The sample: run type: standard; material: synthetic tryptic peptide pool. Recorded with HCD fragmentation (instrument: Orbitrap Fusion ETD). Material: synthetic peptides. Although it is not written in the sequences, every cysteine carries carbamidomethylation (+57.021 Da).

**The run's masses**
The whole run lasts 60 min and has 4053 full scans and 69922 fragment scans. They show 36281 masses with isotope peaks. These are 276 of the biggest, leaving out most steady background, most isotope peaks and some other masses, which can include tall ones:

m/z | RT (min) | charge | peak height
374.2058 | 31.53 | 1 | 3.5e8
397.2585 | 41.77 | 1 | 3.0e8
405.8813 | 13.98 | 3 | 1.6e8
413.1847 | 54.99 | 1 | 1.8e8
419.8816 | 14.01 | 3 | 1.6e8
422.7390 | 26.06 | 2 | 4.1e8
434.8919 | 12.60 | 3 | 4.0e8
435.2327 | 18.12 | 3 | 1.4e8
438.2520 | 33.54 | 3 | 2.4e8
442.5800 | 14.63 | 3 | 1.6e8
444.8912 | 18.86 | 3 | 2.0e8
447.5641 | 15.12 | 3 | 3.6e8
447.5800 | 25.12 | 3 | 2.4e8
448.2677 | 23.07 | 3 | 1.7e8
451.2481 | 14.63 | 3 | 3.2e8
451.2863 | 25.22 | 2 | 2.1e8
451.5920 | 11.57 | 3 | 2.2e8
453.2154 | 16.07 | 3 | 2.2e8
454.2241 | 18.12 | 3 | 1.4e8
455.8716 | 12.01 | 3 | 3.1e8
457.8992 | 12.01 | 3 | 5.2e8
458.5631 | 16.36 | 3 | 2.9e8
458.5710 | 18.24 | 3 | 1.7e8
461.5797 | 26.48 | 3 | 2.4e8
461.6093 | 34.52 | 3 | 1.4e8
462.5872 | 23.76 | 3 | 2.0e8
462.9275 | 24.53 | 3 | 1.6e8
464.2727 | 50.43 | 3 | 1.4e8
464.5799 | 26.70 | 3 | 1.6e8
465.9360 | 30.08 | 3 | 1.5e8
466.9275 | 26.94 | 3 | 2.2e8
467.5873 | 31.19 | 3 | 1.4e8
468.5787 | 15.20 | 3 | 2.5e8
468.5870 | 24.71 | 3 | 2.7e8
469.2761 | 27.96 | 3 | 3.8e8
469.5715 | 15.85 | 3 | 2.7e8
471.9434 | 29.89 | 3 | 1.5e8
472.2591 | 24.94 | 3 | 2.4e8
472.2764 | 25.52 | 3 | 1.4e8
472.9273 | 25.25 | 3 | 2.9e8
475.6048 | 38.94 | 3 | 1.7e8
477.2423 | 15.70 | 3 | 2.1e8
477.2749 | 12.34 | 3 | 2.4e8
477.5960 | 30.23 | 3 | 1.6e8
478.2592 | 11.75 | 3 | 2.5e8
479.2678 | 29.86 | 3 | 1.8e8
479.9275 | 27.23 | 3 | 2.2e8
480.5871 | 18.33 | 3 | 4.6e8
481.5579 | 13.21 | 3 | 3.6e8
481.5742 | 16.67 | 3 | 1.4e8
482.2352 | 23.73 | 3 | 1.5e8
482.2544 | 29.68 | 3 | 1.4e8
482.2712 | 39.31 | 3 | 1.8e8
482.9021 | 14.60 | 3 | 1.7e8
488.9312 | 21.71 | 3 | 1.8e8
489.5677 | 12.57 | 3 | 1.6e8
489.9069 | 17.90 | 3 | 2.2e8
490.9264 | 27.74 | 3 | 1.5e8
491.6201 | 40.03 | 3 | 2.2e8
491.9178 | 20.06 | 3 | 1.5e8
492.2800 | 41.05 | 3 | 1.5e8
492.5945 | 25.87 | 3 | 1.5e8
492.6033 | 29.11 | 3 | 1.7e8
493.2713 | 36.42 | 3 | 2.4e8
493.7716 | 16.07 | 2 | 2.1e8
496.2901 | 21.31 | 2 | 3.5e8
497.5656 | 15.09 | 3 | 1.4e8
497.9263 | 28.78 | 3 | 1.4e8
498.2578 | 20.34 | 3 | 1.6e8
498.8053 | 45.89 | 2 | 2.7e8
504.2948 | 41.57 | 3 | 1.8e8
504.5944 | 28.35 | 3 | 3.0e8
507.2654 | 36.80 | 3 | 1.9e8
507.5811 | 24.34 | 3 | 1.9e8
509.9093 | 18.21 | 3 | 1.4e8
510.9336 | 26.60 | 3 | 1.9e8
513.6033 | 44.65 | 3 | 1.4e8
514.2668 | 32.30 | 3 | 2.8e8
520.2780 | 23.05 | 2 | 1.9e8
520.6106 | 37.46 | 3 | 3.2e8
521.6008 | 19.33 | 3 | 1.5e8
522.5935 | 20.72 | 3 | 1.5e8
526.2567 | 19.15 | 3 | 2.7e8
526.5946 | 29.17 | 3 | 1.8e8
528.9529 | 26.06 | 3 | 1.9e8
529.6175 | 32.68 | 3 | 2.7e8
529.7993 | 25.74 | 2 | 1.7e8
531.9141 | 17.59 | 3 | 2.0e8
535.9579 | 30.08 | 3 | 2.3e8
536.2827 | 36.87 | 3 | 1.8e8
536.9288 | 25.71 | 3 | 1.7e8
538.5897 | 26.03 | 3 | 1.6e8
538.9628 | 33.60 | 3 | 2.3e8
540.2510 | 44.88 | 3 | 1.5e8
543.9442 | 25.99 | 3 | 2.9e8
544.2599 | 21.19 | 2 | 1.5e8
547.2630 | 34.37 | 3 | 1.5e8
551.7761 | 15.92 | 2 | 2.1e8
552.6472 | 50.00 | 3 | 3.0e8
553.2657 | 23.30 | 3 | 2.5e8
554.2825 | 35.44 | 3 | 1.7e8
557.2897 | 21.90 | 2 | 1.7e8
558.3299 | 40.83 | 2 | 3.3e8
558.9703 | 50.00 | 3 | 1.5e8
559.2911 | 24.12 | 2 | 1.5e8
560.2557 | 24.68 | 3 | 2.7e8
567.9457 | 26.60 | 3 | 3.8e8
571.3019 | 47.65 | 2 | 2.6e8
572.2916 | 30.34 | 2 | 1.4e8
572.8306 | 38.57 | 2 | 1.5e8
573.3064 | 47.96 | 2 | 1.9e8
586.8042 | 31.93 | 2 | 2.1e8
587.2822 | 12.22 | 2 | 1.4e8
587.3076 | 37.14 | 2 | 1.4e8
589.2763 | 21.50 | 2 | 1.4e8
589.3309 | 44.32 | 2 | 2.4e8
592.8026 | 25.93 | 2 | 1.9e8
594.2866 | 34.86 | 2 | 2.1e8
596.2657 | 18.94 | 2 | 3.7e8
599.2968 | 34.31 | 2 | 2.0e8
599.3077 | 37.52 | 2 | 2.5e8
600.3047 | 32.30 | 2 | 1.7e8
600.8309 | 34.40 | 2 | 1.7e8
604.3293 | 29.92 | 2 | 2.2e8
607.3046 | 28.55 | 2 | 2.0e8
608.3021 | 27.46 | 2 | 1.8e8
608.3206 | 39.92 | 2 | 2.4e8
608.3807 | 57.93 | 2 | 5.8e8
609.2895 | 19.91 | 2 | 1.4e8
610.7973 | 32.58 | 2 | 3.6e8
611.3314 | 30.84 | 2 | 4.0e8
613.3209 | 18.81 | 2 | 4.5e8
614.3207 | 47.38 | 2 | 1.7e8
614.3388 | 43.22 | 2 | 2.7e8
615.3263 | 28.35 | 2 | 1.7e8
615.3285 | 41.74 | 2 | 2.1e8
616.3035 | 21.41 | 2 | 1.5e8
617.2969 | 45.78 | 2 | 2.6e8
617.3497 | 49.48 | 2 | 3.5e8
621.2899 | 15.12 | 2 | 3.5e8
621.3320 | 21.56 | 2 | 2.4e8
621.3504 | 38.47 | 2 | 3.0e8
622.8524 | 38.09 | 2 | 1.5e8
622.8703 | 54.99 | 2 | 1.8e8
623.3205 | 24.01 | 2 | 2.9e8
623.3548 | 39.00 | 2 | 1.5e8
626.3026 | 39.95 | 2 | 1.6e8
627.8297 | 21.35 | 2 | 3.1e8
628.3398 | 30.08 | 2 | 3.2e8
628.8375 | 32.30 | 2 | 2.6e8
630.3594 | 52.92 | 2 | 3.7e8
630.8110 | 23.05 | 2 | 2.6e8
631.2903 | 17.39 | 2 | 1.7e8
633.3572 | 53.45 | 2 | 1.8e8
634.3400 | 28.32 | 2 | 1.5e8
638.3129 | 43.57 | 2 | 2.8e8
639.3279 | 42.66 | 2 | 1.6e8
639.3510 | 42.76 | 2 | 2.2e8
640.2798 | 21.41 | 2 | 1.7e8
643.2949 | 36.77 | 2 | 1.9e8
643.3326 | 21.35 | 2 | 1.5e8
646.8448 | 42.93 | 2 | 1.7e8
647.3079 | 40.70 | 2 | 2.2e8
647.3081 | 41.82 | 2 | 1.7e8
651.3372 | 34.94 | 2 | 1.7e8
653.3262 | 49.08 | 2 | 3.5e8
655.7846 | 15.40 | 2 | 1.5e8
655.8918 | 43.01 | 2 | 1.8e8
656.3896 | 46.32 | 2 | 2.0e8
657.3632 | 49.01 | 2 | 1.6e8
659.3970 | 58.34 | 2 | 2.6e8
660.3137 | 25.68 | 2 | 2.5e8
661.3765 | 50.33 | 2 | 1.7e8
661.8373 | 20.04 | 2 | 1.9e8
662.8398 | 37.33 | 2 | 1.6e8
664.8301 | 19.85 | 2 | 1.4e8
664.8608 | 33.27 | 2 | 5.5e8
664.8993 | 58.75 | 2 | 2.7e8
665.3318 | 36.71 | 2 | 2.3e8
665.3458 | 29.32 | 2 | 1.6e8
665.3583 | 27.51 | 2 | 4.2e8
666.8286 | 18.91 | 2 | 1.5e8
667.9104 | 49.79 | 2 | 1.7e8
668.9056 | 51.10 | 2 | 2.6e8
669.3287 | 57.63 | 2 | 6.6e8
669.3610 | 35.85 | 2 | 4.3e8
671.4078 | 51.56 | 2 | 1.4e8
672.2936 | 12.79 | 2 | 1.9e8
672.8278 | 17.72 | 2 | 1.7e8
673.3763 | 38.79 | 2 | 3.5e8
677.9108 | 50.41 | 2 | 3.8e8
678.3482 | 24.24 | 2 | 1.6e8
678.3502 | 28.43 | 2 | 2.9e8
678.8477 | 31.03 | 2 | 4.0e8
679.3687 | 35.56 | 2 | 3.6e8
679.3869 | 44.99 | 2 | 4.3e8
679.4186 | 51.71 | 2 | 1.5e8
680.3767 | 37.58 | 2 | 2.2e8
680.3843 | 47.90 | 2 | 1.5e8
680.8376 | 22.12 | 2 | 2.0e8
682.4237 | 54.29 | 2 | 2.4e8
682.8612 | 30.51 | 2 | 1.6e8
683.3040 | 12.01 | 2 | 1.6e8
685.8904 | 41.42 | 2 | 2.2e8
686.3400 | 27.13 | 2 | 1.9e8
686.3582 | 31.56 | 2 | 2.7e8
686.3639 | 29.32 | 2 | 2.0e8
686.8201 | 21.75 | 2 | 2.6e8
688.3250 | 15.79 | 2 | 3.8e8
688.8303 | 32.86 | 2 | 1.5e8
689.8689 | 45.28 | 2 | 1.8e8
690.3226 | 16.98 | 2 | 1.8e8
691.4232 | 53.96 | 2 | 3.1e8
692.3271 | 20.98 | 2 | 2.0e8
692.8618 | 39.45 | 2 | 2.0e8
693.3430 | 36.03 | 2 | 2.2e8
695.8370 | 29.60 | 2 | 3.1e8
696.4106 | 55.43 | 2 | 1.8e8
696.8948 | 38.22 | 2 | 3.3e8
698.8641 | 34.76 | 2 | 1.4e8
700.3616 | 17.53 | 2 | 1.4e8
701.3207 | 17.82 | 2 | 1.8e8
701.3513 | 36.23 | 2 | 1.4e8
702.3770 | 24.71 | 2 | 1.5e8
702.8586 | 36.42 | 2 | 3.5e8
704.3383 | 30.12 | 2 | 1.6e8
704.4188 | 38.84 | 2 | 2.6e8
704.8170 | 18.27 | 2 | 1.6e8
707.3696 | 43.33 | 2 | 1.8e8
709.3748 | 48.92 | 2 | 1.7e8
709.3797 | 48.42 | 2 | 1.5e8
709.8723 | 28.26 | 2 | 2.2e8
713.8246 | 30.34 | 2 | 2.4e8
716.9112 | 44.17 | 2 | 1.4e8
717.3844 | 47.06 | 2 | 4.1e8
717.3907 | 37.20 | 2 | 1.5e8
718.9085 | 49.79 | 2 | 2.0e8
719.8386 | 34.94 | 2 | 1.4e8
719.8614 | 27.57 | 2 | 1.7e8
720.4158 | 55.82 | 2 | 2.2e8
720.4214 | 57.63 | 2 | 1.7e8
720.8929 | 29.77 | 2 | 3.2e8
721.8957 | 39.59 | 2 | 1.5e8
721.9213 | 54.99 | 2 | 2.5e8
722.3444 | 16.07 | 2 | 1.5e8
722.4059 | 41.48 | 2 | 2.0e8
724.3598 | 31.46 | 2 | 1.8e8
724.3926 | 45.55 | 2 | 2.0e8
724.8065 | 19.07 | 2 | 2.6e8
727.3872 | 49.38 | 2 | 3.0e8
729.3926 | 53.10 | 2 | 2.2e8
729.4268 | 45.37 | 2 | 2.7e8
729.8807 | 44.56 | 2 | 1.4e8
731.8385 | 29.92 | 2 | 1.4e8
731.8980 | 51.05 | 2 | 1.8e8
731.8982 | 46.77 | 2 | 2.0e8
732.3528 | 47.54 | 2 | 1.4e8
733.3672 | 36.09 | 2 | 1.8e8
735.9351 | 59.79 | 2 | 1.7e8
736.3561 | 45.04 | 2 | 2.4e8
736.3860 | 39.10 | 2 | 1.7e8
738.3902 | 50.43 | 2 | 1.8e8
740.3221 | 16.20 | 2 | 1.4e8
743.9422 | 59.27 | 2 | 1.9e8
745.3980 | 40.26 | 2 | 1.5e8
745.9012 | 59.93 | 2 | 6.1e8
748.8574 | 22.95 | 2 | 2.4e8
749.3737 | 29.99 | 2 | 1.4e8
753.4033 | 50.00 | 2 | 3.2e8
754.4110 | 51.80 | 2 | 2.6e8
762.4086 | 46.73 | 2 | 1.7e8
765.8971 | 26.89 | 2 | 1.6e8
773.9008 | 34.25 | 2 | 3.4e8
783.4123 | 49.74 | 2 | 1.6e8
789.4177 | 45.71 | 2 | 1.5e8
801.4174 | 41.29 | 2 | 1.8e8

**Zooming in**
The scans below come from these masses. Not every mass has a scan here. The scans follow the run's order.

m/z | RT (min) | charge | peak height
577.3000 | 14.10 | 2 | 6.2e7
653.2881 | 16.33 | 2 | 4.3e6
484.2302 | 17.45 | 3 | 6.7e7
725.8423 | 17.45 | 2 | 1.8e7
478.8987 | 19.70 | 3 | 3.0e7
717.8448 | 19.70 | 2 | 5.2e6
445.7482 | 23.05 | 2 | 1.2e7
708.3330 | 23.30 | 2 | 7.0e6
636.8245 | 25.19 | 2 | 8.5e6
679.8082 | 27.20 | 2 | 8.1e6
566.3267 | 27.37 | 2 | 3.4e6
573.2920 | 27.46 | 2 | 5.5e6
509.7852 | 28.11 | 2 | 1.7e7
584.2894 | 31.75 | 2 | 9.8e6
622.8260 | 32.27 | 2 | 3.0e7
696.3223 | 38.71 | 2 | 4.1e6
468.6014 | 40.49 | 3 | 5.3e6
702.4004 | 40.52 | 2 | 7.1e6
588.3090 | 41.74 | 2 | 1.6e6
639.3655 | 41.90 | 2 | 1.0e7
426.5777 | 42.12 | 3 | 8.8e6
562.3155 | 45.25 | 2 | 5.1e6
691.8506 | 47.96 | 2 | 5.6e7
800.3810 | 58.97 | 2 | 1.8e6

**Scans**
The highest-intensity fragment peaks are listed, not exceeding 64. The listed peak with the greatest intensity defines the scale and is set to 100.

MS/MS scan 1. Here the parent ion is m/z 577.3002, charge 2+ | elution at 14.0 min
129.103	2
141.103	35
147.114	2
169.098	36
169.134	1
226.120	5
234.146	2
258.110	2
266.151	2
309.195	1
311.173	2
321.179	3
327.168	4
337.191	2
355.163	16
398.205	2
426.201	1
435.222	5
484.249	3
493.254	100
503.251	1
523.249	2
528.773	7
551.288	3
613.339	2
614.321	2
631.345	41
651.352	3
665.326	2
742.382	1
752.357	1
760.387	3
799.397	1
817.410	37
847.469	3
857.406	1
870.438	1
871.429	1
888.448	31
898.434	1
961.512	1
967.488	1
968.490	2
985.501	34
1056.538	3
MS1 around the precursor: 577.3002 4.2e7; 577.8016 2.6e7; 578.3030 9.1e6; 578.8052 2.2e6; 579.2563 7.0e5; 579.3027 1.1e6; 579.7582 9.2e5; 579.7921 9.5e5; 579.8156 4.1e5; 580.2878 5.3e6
Sequence: PAPAGEPVNSSK (prob. 99%)
Assignments: 129.103 y1-H2O; 141.103 a2; 147.114 y1; 169.098 b2; 226.120 int(PAG); 234.146 y2; 258.110 int(AGE); 266.151 b3; 309.195 a4; 311.173 int(PVN); 321.179 y3; 337.191 b4; 355.163 int(PAGE); 398.205 int(PVNS); 435.222 y4; 484.249 y10-H2O++; 493.254 y10++; 523.249 b6; 528.773 y11++; 551.288 int(PAGEPV); 613.339 y6-H2O; 614.321 y6-NH3; 631.345 y6; 742.382 y7-H2O; 760.387 y7; 799.397 y8-H2O; 817.410 y8; 870.438 y9-H2O; 871.429 y9-NH3; 888.448 y9; 967.488 y10-H2O; 968.490 y10-H2O isotope; 985.501 y10; 1056.538 y11

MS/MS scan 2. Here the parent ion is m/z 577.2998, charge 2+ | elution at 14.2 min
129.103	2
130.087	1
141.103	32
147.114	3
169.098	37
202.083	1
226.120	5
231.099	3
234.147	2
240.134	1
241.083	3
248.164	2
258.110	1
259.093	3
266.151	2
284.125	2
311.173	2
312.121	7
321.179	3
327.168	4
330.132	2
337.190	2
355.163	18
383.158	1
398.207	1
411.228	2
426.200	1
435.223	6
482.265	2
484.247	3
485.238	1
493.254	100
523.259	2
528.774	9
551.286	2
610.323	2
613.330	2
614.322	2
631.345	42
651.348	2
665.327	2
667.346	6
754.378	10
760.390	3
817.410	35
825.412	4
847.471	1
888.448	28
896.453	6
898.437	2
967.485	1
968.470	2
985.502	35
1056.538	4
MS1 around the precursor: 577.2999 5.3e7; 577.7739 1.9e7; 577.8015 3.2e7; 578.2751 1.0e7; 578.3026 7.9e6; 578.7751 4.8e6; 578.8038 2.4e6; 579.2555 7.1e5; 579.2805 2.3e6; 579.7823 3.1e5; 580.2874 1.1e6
Same precursor as scan 1 and at about the same time. The peaks in common include that scan's y6, y7, y8, y9, y10, y10++, y11 and y11++.
Sequence: PAPAGEPVNSSK (prob. 99%)
Assignments: 129.103 y1-H2O; 130.087 y1-NH3; 141.103 a2; 147.114 y1; 169.098 b2; 202.083 int(NS); 226.120 int(PAG); 234.147 y2; 240.134 int(APA); 258.110 int(AGE); 266.151 b3; 284.125 int(GEP); 311.173 int(PVN); 321.179 y3; 337.190 b4; 355.163 int(PAGE); 398.207 int(PVNS); 435.223 y4; 484.247 y10-H2O++; 485.238 int(PVNSS); 493.254 y10++; 523.259 b6; 528.774 y11++; 551.286 int(PAGEPV); 613.330 y6-H2O; 614.322 y6-NH3; 631.345 y6; 760.390 y7; 817.410 y8; 888.448 y9; 967.485 y10-H2O; 968.470 y10-NH3; 985.502 y10; 1056.538 y11

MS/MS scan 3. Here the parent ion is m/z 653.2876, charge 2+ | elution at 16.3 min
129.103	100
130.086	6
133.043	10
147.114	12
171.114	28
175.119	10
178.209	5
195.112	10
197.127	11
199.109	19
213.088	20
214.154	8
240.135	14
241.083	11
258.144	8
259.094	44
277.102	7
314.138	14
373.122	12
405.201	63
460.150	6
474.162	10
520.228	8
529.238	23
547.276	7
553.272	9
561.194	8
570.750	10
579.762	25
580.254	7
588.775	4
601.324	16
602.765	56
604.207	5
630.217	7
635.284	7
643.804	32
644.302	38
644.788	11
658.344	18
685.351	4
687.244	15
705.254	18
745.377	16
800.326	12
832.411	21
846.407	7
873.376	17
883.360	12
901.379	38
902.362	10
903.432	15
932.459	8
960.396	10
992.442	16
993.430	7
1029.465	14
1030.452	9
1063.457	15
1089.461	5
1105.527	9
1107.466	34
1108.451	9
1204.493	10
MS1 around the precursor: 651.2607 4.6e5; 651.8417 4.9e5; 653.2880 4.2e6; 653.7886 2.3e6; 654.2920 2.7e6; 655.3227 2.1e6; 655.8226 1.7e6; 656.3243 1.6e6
Sequence: TPDCSSGPVKEE (prob. 99%)
Assignments: 133.043 imm. C(cam); 171.114 a2; 197.127 int(PV); 199.109 b2; 213.088 int(PD); 240.135 int(KE-H2O); 258.144 int(KE); 259.094 y2-H2O; 277.102 y2; 314.138 b3; 373.122 int(PDC); 405.201 y3; 460.150 int(PDCS); 474.162 b4; 570.750 b11-H2O++; 579.762 b11++; 580.254 b11++ isotope; 601.324 y5; 602.765 y11++; 604.207 int(PDCSSG); 630.217 b6-H2O; 658.344 y6; 687.244 b7-H2O; 705.254 b7; 745.377 y7; 832.411 y8; 873.376 a9; 883.360 b9-H2O; 901.379 b9; 992.442 y9; 993.430 y9 isotope; 1029.465 b10; 1030.452 b10 isotope; 1089.461 y10-H2O; 1107.466 y10; 1108.451 y10 isotope

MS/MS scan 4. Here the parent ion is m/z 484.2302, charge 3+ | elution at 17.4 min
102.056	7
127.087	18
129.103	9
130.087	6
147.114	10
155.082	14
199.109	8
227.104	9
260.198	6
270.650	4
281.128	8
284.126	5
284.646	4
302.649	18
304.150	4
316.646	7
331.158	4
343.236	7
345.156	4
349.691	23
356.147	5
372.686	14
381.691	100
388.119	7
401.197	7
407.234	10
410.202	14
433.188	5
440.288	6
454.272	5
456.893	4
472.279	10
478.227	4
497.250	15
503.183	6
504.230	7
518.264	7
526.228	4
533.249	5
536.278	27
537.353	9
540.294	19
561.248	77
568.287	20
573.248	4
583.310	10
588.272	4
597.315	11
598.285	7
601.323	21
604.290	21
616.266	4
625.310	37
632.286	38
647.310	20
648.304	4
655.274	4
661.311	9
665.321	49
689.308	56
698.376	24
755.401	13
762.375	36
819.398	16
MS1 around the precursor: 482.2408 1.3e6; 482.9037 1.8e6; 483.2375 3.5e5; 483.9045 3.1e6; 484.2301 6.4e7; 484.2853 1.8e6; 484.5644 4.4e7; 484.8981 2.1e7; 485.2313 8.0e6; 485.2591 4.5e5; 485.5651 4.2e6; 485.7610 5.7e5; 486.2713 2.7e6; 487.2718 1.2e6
Sequence: M[+15.9949]REAGAGPEEM[+15.9949]LK (prob. 99%)
Assignments: 102.056 imm. E; 127.087 int(GP-CO); 129.103 y1-H2O; 130.087 y1-NH3; 147.114 y1; 155.082 int(GP); 199.109 int(PE-CO); 227.104 int(PE); 260.198 y2; 281.128 b5++; 284.126 int(GPE); 316.646 b6++; 343.236 y3-CH4SO; 345.156 b7++; 349.691 y6-CH4SO++; 356.147 int(PEE); 372.686 y6-H2O++; 381.691 y6++; 401.197 y7-H2O++; 407.234 y3; 410.202 y7++; 433.188 b3; 472.279 y4-CH4SO; 478.227 precursor-H2O+++; 497.250 b5-CH4SO; 503.183 int(PEEM[+15.9949]); 504.230 b4; 518.264 y4-H2O; 533.249 a5; 536.278 y4; 561.248 b5; 568.287 b6-CH4SO; 601.323 y5-CH4SO; 604.290 a6; 616.266 int(PEEM[+15.9949]L); 625.310 b7-CH4SO; 632.286 b6; 647.310 y5-H2O; 648.304 y5-H2O isotope; 661.311 a7; 665.321 y5; 689.308 b7; 698.376 y6-CH4SO; 755.401 y7-CH4SO; 762.375 y6; 819.398 y7

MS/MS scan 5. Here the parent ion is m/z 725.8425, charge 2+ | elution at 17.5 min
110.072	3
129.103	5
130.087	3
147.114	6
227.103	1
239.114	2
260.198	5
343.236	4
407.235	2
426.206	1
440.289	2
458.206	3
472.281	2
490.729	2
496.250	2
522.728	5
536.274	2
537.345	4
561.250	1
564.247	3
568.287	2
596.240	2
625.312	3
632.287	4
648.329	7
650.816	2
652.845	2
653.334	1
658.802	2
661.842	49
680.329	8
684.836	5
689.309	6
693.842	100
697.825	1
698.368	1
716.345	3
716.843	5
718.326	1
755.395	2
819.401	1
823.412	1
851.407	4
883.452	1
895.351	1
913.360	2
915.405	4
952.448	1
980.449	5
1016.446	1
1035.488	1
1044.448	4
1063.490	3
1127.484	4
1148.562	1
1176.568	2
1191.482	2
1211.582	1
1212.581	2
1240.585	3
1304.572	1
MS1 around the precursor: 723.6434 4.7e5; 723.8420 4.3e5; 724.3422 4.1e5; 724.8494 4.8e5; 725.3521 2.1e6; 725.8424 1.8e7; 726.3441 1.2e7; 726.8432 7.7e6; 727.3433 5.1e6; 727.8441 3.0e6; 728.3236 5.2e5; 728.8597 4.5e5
Same neutral mass as scan 4, in a different charge state and at about the same time. The peaks in common include scan 4's b5, b6, b7, y1, y2, y3, y4 and y7.
Sequence: M[+15.9949]REAGAGPEEM[+15.9949]LK (prob. 99%)
Assignments: 129.103 y1-H2O; 130.087 y1-NH3; 147.114 y1; 260.198 y2; 343.236 y3-CH4SO; 407.235 y3; 458.206 b9++; 472.281 y4-CH4SO; 522.728 b10++; 536.274 y4; 561.250 b5; 568.287 b6-CH4SO; 596.240 b11++; 625.312 b7-CH4SO; 632.287 b6; 689.309 b7; 693.842 precursor-CH4SO++; 698.368 y6-CH4SO; 716.843 precursor-H2O++; 755.395 y7-CH4SO; 819.401 y7; 851.407 b9-CH4SO; 883.452 y9-CH4SO; 915.405 b9; 980.449 b10-CH4SO; 1016.446 a10; 1044.448 b10; 1127.484 b11-CH4SO; 1191.482 b11; 1240.585 b12-CH4SO; 1304.572 b12

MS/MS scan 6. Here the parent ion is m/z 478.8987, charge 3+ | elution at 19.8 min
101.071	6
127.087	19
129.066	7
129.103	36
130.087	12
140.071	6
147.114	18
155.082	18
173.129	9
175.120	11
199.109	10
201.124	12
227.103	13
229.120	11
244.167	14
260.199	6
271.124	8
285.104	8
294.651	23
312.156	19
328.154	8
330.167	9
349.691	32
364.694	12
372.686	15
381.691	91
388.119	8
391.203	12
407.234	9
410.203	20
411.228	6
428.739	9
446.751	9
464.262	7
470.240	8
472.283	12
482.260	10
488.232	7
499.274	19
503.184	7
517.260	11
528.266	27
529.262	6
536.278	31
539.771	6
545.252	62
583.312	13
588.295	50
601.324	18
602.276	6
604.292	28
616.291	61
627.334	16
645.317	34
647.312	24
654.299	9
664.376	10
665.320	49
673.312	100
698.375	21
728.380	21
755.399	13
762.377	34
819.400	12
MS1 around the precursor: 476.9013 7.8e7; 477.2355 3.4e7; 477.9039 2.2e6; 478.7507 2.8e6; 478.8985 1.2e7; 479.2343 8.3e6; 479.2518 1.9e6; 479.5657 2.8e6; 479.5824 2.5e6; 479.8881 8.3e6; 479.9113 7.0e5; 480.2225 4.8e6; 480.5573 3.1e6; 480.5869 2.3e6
Against scan 4, this peptide measures about 15.99 Da lighter. Recurring here: that scan's y2, y3, y4, y5, y6, y6++, y7 and y7++. Shifted by that mass: scan 4's b4 to 488.232, b5 to 545.252, b6 to 616.291, b7 to 673.312.
Sequence: MREAGAGPEEM[+15.9949]LK (prob. 99%)
Assignments: 101.071 int(AG-CO); 127.087 int(GP-CO); 129.066 int(AG); 129.103 y1-H2O; 130.087 y1-NH3; 147.114 y1; 155.082 int(GP); 199.109 int(PE-CO); 227.103 int(PE); 260.199 y2; 271.124 b2-NH3; 328.154 b7-H2O++; 349.691 y6-CH4SO++; 372.686 y6-H2O++; 381.691 y6++; 407.234 y3; 410.203 y7++; 472.283 y4-CH4SO; 488.232 b4; 503.184 int(PEEM[+15.9949]); 517.260 a5; 536.278 y4; 545.252 b5; 588.295 a6; 601.324 y5-CH4SO; 616.291 b6; 645.317 a7; 647.312 y5-H2O; 665.320 y5; 673.312 b7; 698.375 y6-CH4SO; 755.399 y7-CH4SO; 762.377 y6; 819.400 y7

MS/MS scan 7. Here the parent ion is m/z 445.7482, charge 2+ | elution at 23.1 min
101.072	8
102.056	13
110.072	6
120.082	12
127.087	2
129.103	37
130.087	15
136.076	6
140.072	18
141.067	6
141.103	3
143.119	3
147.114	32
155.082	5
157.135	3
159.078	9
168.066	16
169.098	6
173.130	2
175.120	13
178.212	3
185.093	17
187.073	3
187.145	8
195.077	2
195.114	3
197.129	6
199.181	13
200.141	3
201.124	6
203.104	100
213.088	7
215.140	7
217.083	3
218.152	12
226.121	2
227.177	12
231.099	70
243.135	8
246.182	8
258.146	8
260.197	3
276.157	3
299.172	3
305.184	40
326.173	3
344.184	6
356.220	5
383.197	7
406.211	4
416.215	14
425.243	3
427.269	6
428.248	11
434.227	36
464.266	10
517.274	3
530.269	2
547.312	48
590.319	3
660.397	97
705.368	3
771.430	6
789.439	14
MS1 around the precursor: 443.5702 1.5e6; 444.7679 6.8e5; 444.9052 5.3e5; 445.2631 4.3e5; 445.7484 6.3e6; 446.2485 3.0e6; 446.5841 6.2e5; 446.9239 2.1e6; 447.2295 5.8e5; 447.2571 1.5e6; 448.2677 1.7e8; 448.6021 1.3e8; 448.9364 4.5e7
Sequence: TELIESAK (prob. 99%)
Assignments: 102.056 imm. E; 129.103 y1-H2O; 130.087 y1-NH3; 141.067 int(SA-H2O); 147.114 y1; 159.078 int(SA); 199.181 int(LI-CO); 200.141 y2-H2O; 201.124 y2-NH3; 203.104 a2; 213.088 b2-H2O; 215.140 int(EL-CO); 217.083 int(ES); 218.152 y2; 227.177 int(LI); 231.099 b2; 243.135 int(EL); 305.184 y3; 326.173 b3-H2O; 344.184 b3; 356.220 int(ELI); 416.215 y4-H2O; 434.227 y4; 547.312 y5; 660.397 y6; 771.430 y7-H2O; 789.439 y7

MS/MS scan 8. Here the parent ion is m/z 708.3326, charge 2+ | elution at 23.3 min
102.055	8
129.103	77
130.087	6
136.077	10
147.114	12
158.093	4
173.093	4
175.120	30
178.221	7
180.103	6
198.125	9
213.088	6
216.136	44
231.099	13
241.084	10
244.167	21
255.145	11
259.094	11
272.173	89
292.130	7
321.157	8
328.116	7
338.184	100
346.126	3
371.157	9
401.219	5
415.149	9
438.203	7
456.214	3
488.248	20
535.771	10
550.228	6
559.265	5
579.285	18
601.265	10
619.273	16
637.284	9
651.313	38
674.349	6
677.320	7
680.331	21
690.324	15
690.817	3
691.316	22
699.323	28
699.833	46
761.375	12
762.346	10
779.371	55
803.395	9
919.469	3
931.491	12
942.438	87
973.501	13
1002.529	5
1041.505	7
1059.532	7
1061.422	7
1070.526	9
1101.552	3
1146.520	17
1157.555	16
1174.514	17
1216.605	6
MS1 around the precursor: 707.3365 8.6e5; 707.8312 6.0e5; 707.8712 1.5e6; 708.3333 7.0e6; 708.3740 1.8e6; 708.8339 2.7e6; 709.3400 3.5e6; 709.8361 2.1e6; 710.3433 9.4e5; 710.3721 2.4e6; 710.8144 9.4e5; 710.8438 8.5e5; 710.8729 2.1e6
Sequence: EESKYQYSEPR (prob. 99%)
Assignments: 102.055 a1; 136.077 imm. Y; 158.093 y1-NH3; 175.120 y1; 198.125 int(SK-H2O); 216.136 int(SK); 231.099 a2; 241.084 b2-H2O; 255.145 y2-NH3; 259.094 b2; 272.173 y2; 292.130 int(YQ); 328.116 b3-H2O; 346.126 b3; 401.219 y3; 456.214 b4-H2O; 488.248 y4; 535.771 y8++; 579.285 y9++; 619.273 b5-H2O; 637.284 b5; 651.313 y5; 699.323 precursor-H2O++; 699.833 precursor-H2O++ isotope; 762.346 y6-NH3; 779.371 y6; 942.438 y7; 1070.526 y8; 1157.555 y9

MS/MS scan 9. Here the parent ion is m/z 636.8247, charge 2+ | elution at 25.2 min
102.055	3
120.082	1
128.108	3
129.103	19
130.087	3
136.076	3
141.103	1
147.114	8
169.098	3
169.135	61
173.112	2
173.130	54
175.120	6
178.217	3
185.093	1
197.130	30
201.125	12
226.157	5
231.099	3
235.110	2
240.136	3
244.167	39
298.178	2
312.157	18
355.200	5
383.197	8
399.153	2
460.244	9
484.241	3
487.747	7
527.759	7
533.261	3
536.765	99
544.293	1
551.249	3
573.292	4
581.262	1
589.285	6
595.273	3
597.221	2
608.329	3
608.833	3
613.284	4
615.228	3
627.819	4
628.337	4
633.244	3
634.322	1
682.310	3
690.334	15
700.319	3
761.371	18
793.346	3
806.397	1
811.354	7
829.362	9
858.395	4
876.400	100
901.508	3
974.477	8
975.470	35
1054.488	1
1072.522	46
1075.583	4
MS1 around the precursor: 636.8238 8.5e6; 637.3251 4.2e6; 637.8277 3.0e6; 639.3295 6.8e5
Sequence: SIPVDATESEPK (prob. 99%)
Assignments: 102.055 imm. E; 129.103 y1-H2O; 130.087 y1-NH3; 147.114 y1; 169.135 int(PV-CO); 173.130 a2; 197.130 int(PV); 201.125 b2; 226.157 y2-H2O; 231.099 int(TE); 244.167 y2; 298.178 b3; 312.157 int(PVD); 355.200 y3-H2O; 383.197 int(PVDA); 460.244 y4; 484.241 int(PVDAT); 527.759 y10-H2O++; 536.765 y10++; 589.285 y5; 613.284 int(PVDATE); 627.819 precursor-H2O++; 690.334 y6; 761.371 y7; 858.395 y8-H2O; 876.400 y8; 975.470 y9; 1072.522 y10

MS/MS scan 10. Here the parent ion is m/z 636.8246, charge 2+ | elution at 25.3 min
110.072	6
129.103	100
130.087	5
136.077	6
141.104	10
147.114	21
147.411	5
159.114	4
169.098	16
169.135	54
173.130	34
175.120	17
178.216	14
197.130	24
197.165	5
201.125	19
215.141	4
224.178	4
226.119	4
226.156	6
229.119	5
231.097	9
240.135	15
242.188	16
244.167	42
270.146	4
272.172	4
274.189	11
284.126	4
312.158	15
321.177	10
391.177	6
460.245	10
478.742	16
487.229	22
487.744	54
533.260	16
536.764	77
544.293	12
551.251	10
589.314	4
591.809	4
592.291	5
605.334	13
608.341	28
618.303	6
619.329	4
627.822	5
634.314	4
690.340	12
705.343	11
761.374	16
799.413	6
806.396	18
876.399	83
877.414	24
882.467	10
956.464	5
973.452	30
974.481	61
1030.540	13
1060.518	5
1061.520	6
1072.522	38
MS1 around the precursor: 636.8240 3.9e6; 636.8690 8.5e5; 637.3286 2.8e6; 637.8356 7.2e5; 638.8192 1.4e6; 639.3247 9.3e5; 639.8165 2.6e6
Same precursor as scan 9 and at about the same time. Shared peaks include scan 9's y1, y2, y4, y6, y7, y8, y10 and y10++.
Sequence: SIPVDATESEPK (prob. 99%)
Assignments: 129.103 y1-H2O; 130.087 y1-NH3; 147.114 y1; 173.130 a2; 201.125 b2; 226.156 y2-H2O; 244.167 y2; 312.158 int(PVD); 460.245 y4; 536.764 y10++; 627.822 precursor-H2O++; 690.340 y6; 761.374 y7; 876.399 y8; 877.414 y8 isotope; 1072.522 y10

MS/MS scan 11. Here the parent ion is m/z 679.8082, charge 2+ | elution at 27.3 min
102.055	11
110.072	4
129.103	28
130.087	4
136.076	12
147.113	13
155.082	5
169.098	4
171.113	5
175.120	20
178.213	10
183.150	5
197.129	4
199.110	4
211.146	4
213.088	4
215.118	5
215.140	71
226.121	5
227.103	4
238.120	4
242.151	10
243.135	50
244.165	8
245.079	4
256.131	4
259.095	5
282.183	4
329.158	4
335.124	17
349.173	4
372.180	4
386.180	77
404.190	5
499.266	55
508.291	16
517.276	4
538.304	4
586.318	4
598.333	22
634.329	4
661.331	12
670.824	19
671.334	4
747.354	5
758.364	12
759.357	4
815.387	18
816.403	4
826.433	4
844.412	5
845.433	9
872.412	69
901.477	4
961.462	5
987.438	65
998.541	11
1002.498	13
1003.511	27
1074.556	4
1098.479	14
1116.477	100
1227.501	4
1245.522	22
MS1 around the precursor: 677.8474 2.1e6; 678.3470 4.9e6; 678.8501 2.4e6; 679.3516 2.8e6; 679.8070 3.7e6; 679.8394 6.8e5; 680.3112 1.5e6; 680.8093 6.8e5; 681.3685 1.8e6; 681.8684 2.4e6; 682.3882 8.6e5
Sequence: no confident match

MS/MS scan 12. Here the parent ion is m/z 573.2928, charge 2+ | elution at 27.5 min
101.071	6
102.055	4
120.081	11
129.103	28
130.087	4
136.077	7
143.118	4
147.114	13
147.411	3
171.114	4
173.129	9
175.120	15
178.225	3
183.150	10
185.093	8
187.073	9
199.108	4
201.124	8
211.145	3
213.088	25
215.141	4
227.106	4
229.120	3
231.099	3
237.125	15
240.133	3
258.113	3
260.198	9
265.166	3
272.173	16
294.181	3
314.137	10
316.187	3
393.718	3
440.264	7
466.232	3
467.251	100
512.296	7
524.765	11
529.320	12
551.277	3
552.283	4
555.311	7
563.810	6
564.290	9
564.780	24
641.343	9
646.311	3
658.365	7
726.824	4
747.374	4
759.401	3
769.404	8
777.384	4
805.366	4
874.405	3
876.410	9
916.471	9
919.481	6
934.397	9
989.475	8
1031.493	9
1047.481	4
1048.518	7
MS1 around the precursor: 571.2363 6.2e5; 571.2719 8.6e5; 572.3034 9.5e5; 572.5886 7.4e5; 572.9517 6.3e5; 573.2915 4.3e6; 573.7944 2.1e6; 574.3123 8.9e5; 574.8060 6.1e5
Sequence: PDFQETRPR (prob. 99%)
Assignments: 101.071 imm. Q; 102.055 imm. E; 120.081 imm. F; 175.120 y1; 185.093 a2; 213.088 b2; 231.099 int(ET); 258.113 int(QE); 265.166 y4++; 272.173 y2; 393.718 y6++; 467.251 y7++; 512.296 y4-NH3; 524.765 y8++; 529.320 y4; 564.290 precursor-H2O++; 564.780 precursor-NH3++; 641.343 y5-NH3; 658.365 y5; 769.404 y6-NH3; 874.405 b7; 916.471 y7-NH3; 1031.493 y8-NH3; 1048.518 y8

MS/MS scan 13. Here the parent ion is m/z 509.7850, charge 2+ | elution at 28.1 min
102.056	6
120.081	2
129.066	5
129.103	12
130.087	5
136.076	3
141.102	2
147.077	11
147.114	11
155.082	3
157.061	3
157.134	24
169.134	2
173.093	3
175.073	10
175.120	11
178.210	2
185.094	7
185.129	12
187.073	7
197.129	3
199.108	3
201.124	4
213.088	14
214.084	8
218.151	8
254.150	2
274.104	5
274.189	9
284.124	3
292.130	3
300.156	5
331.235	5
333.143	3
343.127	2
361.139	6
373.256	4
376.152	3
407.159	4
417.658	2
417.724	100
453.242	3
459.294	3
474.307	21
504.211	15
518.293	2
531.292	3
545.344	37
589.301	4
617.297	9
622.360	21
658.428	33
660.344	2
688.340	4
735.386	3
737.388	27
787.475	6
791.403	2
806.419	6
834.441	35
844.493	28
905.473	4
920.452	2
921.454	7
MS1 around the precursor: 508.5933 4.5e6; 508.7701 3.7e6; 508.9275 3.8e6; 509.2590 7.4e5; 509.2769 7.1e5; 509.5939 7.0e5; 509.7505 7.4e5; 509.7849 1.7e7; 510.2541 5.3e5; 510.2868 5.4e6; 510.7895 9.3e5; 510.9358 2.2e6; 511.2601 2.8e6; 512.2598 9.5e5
Sequence: SSGELATVVR (prob. 99%)
Assignments: 102.056 imm. E; 147.077 a2; 157.061 b2-H2O; 175.073 b2; 175.120 y1; 214.084 b3-H2O; 274.104 int(SGE); 274.189 y2; 300.156 int(GEL); 333.143 a4; 343.127 b4-H2O; 361.139 b4; 373.256 y3; 474.307 y4; 545.344 y5; 658.428 y6; 787.475 y7; 844.493 y8

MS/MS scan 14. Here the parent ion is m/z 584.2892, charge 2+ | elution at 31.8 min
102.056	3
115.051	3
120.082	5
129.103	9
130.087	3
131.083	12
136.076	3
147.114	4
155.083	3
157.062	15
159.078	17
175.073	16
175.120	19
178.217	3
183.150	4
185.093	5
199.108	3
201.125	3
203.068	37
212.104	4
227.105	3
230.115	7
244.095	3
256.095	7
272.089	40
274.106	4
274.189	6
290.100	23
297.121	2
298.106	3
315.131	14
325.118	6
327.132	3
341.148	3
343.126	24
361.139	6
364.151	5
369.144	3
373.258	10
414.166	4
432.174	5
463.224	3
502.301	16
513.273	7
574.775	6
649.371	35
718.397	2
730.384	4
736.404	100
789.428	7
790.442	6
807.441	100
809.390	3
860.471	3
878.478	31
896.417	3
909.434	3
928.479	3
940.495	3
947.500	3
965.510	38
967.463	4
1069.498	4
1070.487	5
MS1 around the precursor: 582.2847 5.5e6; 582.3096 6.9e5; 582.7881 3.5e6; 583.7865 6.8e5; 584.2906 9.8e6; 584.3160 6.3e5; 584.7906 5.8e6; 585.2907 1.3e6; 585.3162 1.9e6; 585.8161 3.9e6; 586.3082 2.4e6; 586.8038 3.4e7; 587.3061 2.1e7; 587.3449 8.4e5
Sequence: SDSAASFEVVR (prob. 99%)
Assignments: 102.056 imm. E; 120.082 imm. F; 131.083 int(SA-CO); 159.078 int(SA); 175.073 a2; 175.120 y1; 203.068 b2; 212.104 int(SAA-H2O); 230.115 int(SAA); 256.095 int(DSA-H2O); 272.089 b3-H2O; 274.106 int(DSA); 274.189 y2; 290.100 b3; 343.126 b4-H2O; 361.139 b4; 364.151 int(SFE); 373.258 y3; 414.166 b5-H2O; 432.174 b5; 463.224 int(SFEV); 502.301 y4; 649.371 y5; 718.397 y6-H2O; 736.404 y6; 789.428 y7-H2O; 790.442 y7-H2O isotope; 807.441 y7; 860.471 y8-H2O; 878.478 y8; 947.500 y9-H2O; 965.510 y9

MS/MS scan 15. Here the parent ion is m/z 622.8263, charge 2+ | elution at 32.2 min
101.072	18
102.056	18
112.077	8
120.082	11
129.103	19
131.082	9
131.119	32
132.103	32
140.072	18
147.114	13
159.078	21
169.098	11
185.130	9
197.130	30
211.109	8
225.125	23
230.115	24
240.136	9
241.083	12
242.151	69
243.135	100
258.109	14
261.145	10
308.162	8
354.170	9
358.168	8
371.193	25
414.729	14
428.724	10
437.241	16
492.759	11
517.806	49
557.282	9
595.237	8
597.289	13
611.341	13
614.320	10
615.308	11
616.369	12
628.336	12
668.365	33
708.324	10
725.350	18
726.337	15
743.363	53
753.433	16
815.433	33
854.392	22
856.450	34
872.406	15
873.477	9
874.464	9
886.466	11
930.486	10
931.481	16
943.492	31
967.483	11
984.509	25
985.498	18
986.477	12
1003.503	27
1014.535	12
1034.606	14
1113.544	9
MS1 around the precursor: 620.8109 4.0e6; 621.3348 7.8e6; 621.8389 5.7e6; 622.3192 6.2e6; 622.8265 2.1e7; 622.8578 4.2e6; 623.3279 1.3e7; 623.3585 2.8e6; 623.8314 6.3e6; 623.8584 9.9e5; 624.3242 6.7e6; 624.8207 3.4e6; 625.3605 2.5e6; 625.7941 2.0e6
Sequence: LQEKEDLQEL (prob. 99%)
Assignments: 101.072 imm. Q; 102.056 imm. E; 132.103 y1; 225.125 b2-NH3; 230.115 int(QE-CO); 242.151 b2; 243.135 y2-H2O; 258.109 int(QE); 261.145 y2; 354.170 b3-NH3; 358.168 int(EDL); 371.193 b3; 428.724 b7++; 492.759 b8++; 557.282 b9++; 614.320 precursor-NH3++; 628.336 b5; 725.350 b6-H2O; 726.337 b6-NH3; 743.363 b6; 856.450 b7; 874.464 y7; 967.483 b8-NH3; 984.509 b8; 985.498 y8-H2O; 986.477 y8-NH3; 1003.503 y8; 1113.544 b9

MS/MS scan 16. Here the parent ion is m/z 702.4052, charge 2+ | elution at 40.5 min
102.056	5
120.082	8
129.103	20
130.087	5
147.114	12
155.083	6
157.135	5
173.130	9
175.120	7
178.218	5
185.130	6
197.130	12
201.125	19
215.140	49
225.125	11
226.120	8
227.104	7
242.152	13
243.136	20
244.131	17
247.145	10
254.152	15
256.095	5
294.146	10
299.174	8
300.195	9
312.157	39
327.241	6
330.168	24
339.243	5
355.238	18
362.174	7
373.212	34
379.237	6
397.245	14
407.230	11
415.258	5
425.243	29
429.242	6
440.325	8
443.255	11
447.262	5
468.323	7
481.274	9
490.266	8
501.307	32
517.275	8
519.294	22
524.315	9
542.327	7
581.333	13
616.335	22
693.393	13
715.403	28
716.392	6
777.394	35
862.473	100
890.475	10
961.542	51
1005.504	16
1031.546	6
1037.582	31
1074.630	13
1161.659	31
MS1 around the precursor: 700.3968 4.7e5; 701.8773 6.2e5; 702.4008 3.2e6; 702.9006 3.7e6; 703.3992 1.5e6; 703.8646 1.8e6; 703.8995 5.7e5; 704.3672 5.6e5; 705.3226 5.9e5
Sequence: ELSLVFVDKPEK (prob. 90%)
Assignments: 102.056 a1; 120.082 imm. F; 129.103 y1-H2O; 130.087 y1-NH3; 147.114 y1; 173.130 int(LS-CO); 201.125 int(LS); 215.140 a2; 225.125 b2-H2O; 227.104 int(PE); 243.136 b2; 244.131 int(DK); 247.145 int(VF); 300.195 int(SLV); 312.157 b3-H2O; 330.168 b3; 362.174 int(FVD); 373.212 y3; 415.258 a4; 425.243 b4-H2O; 443.255 b4; 447.262 int(SLVF); 481.274 y8++; 490.266 int(FVDK); 501.307 y4; 524.315 b5-H2O; 542.327 b5; 581.333 y10++; 616.335 y5; 693.393 precursor-H2O++; 715.403 y6; 862.473 y7; 961.542 y8; 1074.630 y9; 1161.659 y10

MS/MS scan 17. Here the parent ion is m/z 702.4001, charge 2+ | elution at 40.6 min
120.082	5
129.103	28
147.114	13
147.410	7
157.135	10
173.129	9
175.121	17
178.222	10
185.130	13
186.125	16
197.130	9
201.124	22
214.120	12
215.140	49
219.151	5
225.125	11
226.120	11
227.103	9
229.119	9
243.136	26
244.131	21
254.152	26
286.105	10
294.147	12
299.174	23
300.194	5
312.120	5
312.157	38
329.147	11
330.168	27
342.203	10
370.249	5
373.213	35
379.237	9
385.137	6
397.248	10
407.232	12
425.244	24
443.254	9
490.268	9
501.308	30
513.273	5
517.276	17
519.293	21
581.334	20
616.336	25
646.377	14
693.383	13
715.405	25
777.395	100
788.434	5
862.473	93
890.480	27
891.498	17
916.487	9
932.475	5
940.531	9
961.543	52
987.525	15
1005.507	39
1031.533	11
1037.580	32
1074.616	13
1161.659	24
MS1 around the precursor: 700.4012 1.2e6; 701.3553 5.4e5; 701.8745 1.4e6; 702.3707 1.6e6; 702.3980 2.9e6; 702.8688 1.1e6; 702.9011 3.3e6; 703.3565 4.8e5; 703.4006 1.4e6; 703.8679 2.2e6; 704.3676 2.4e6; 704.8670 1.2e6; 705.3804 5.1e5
Same precursor as scan 16 and at about the same time. Shared peaks include that scan's y3, y4, y5, y6, y7, y8, y10 and y10++.
Sequence: ELSLVFVDKPEK (prob. 99%)
Assignments: 120.082 imm. F; 129.103 y1-H2O; 147.114 y1; 173.129 int(LS-CO); 201.124 int(LS); 215.140 a2; 225.125 b2-H2O; 227.103 int(PE); 243.136 b2; 244.131 int(DK); 300.194 int(SLV); 312.157 b3-H2O; 330.168 b3; 373.213 y3; 425.244 b4-H2O; 443.254 b4; 490.268 int(FVDK); 501.308 y4; 581.334 y10++; 616.336 y5; 715.405 y6; 862.473 y7; 961.543 y8; 1161.659 y10

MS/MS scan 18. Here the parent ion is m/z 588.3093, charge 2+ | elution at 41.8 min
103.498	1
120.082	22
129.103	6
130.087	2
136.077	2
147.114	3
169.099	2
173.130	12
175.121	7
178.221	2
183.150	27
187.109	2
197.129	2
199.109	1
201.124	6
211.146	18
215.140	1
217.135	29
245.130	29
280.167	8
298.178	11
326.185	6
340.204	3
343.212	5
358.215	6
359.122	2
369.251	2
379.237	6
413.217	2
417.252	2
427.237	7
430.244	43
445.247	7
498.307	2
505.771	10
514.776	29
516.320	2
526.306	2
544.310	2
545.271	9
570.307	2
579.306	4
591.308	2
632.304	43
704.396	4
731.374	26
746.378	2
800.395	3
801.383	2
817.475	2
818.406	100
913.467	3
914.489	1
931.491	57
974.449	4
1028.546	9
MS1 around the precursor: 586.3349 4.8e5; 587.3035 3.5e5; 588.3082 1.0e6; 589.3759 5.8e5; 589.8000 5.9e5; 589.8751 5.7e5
Sequence: FPLSVSDSPAR (prob. 99%)
Assignments: 120.082 imm. F; 169.099 int(PA); 173.130 int(LS-CO); 175.121 y1; 183.150 int(PL-CO); 187.109 int(SV); 201.124 int(LS); 211.146 int(PL); 217.135 a2; 245.130 b2; 280.167 int(PLS-H2O); 298.178 int(PLS); 326.185 y3-NH3; 340.204 b3-H2O; 343.212 y3; 358.215 b3; 413.217 y4-NH3; 417.252 a4; 427.237 b4-H2O; 430.244 y4; 445.247 b4; 505.771 y10-H2O++; 514.776 y10++; 526.306 b5-H2O; 545.271 y5; 579.306 precursor-H2O++; 632.304 y6; 731.374 y7; 746.378 b7; 800.395 y8-H2O; 801.383 y8-NH3; 818.406 y8; 931.491 y9; 1028.546 y10

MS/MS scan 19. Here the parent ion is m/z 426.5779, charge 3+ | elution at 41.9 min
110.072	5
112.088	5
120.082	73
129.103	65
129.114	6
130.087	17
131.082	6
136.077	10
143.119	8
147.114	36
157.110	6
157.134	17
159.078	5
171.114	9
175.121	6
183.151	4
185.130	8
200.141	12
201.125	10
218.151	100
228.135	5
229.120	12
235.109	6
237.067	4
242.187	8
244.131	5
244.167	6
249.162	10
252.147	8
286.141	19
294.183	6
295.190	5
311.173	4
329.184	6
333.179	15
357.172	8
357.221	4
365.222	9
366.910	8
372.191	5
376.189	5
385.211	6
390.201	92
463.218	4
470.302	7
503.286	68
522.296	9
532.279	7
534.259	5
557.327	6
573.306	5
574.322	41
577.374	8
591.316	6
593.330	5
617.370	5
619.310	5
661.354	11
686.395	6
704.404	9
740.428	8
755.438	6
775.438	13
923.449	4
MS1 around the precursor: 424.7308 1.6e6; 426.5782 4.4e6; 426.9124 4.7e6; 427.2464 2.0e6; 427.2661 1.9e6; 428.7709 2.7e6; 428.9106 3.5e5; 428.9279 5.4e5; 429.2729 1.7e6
Sequence: KLDLFSALGDAK (prob. 99%)
Assignments: 120.082 imm. F; 129.103 y1-H2O; 130.087 y1-NH3; 131.082 int(SA-CO); 143.119 int(LG-CO); 147.114 y1; 157.134 int(AL-CO); 159.078 int(SA); 171.114 int(LG); 185.130 int(AL); 200.141 y2-H2O; 201.125 y2-NH3; 218.151 y2; 229.120 int(LD); 235.109 int(FS); 242.187 b2; 252.147 y5++; 286.141 int(LGD); 329.184 int(SALG); 333.179 y3; 372.191 y4-H2O; 376.189 int(DLF); 390.201 y4; 463.218 int(DLFS); 470.302 b4; 503.286 y5; 574.322 y6; 617.370 b5; 661.354 y7; 686.395 b6-H2O; 704.404 b6; 775.438 b7

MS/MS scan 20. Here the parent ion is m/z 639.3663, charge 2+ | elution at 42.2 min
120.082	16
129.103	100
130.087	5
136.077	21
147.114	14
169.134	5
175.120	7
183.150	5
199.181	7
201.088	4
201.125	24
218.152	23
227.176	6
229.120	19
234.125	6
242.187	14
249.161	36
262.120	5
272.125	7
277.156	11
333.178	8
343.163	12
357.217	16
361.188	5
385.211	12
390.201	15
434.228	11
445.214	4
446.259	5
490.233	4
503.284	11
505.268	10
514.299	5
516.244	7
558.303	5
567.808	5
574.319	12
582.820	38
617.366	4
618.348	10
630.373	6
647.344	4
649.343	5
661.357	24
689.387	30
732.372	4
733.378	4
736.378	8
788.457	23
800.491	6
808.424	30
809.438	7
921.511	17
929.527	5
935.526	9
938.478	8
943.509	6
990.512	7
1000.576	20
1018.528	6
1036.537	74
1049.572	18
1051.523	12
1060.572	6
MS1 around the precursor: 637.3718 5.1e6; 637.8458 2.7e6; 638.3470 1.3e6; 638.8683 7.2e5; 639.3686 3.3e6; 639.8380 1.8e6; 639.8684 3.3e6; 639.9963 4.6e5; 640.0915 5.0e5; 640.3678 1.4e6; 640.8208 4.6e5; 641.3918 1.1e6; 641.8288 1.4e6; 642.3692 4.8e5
The same neutral mass as scan 19, at another charge and at about the same time. Recurring here: that scan's b5, y1, y2, y3, y4, y5, y6 and y7.
Sequence: KLDLFSALGDAK (prob. 98%)
Assignments: 120.082 imm. F; 129.103 y1-H2O; 130.087 y1-NH3; 147.114 y1; 201.125 y2-NH3; 218.152 y2; 242.187 b2; 333.178 y3; 357.217 b3; 390.201 y4; 503.284 y5; 574.319 y6; 617.366 b5; 661.357 y7; 808.424 y8; 809.438 y8 isotope; 921.511 y9; 1018.528 y10-H2O; 1036.537 y10; 1060.572 b10

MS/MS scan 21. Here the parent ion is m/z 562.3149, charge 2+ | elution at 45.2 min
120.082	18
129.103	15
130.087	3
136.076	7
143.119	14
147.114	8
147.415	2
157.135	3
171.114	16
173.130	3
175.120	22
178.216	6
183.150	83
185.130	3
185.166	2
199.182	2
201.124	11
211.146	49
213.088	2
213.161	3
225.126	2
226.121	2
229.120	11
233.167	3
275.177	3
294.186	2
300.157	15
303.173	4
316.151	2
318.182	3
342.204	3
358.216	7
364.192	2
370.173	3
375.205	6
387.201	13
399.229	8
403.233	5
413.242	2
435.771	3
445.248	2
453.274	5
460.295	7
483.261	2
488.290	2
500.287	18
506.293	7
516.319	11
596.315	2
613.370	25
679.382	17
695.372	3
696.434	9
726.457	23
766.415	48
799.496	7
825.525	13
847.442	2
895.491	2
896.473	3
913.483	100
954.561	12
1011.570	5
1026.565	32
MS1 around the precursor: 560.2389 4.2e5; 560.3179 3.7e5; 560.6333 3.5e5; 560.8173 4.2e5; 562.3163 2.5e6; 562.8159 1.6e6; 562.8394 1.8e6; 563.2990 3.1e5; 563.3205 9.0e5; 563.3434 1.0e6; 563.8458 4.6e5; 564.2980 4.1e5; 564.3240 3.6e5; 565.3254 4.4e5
Sequence: PLFSYIVER (prob. 99%)
Assignments: 120.082 imm. F; 136.076 imm. Y; 175.120 y1; 183.150 a2; 185.166 int(IV-CO); 201.124 int(VE-CO); 211.146 b2; 213.161 int(IV); 229.120 int(VE); 342.204 int(IVE); 358.216 b3; 364.192 int(SYI); 403.233 y3; 445.248 b4; 516.319 y4; 679.382 y5; 766.415 y6; 913.483 y7; 1026.565 y8

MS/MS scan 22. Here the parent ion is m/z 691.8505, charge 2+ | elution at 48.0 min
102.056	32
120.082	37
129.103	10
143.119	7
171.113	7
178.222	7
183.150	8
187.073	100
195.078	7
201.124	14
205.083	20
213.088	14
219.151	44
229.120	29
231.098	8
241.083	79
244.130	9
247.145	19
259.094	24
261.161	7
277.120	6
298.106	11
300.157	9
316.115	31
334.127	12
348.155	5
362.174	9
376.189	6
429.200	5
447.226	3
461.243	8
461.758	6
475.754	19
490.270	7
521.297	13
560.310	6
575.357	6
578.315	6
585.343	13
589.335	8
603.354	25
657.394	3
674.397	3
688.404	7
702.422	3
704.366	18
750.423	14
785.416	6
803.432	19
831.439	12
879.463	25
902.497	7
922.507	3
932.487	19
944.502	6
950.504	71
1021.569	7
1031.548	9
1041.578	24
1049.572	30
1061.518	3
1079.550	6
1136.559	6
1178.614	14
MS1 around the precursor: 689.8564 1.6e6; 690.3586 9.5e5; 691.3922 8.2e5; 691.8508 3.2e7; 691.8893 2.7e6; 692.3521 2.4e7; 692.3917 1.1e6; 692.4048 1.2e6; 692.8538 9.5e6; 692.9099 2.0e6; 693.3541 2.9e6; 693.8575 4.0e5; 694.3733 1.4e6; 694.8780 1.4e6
Sequence: FVDKLFEAVEEG (prob. 99%)
Assignments: 102.056 imm. E; 120.082 imm. F; 143.119 int(AV-CO); 171.113 int(AV); 187.073 y2-H2O; 201.124 int(VE-CO); 205.083 y2; 219.151 a2; 229.120 int(VE); 231.098 int(EE-CO); 241.083 int(EE-H2O); 244.130 int(DK); 247.145 b2; 259.094 int(EE); 261.161 int(LF); 277.120 int(FE); 300.157 int(EAV); 316.115 y3-H2O; 334.127 y3; 348.155 int(FEA); 362.174 b3; 429.200 int(EAVE); 447.226 int(FEAV); 461.243 int(LFEA); 475.754 b8++; 490.270 b4; 575.357 a5; 585.343 b5-H2O; 603.354 b5; 750.423 b6; 879.463 b7; 922.507 a8; 932.487 b8-H2O; 950.504 b8; 1021.569 a9; 1049.572 b9; 1136.559 y10; 1178.614 b10

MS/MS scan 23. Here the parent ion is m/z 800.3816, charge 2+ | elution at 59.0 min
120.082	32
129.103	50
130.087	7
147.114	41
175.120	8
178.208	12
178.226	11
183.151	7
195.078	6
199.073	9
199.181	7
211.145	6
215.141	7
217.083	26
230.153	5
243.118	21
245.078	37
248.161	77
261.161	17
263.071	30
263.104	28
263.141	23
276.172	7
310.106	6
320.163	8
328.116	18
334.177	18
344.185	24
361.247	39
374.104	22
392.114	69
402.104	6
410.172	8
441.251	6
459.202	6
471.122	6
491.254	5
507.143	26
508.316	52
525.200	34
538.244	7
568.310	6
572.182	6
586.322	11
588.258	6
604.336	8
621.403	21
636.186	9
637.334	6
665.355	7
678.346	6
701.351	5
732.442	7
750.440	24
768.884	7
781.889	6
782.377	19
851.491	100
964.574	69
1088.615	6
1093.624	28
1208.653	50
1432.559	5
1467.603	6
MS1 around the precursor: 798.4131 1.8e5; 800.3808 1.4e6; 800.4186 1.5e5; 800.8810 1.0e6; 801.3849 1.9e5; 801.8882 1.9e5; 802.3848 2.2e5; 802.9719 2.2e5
Sequence: DEM[+15.9949]DELTELFITK (prob. 99%)
Assignments: 120.082 imm. F; 129.103 y1-H2O; 130.087 y1-NH3; 147.114 y1; 215.141 int(LT); 217.083 a2; 230.153 y2-H2O; 245.078 b2; 248.161 y2; 261.161 int(LF); 263.071 int(M[+15.9949]D); 328.116 b3-CH4SO; 344.185 int(ELT); 361.247 y3; 374.104 b3-H2O; 392.114 b3; 491.254 int(TELF); 507.143 b4; 508.316 y4; 572.182 b5-CH4SO; 621.403 y5; 636.186 b5; 678.346 y11++; 732.442 y6-H2O; 750.440 y6; 851.491 y7; 964.574 y8; 1093.624 y9; 1208.653 y10

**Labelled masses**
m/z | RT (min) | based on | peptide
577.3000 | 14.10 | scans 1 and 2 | PAPAGEPVNSSK
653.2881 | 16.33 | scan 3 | TPDCSSGPVKEE
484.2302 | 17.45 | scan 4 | M[+15.9949]REAGAGPEEM[+15.9949]LK
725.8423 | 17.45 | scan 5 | M[+15.9949]REAGAGPEEM[+15.9949]LK
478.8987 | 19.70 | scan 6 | MREAGAGPEEM[+15.9949]LK
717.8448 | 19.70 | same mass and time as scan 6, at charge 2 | MREAGAGPEEM[+15.9949]LK
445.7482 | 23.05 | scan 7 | TELIESAK
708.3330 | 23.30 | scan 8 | EESKYQYSEPR
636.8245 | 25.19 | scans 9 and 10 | SIPVDATESEPK
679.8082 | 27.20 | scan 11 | not assigned
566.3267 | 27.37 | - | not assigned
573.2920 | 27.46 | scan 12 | PDFQETRPR
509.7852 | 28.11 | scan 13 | SSGELATVVR
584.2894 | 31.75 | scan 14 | SDSAASFEVVR
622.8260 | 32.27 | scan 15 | LQEKEDLQEL
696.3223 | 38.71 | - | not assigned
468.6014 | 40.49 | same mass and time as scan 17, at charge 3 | ELSLVFVDKPEK
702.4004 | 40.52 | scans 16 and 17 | ELSLVFVDKPEK
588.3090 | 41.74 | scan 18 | FPLSVSDSPAR
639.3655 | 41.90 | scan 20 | KLDLFSALGDAK
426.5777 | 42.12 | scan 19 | KLDLFSALGDAK
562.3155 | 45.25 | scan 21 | PLFSYIVER
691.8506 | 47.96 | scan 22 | FVDKLFEAVEEG
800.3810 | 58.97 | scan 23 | DEM[+15.9949]DELTELFITK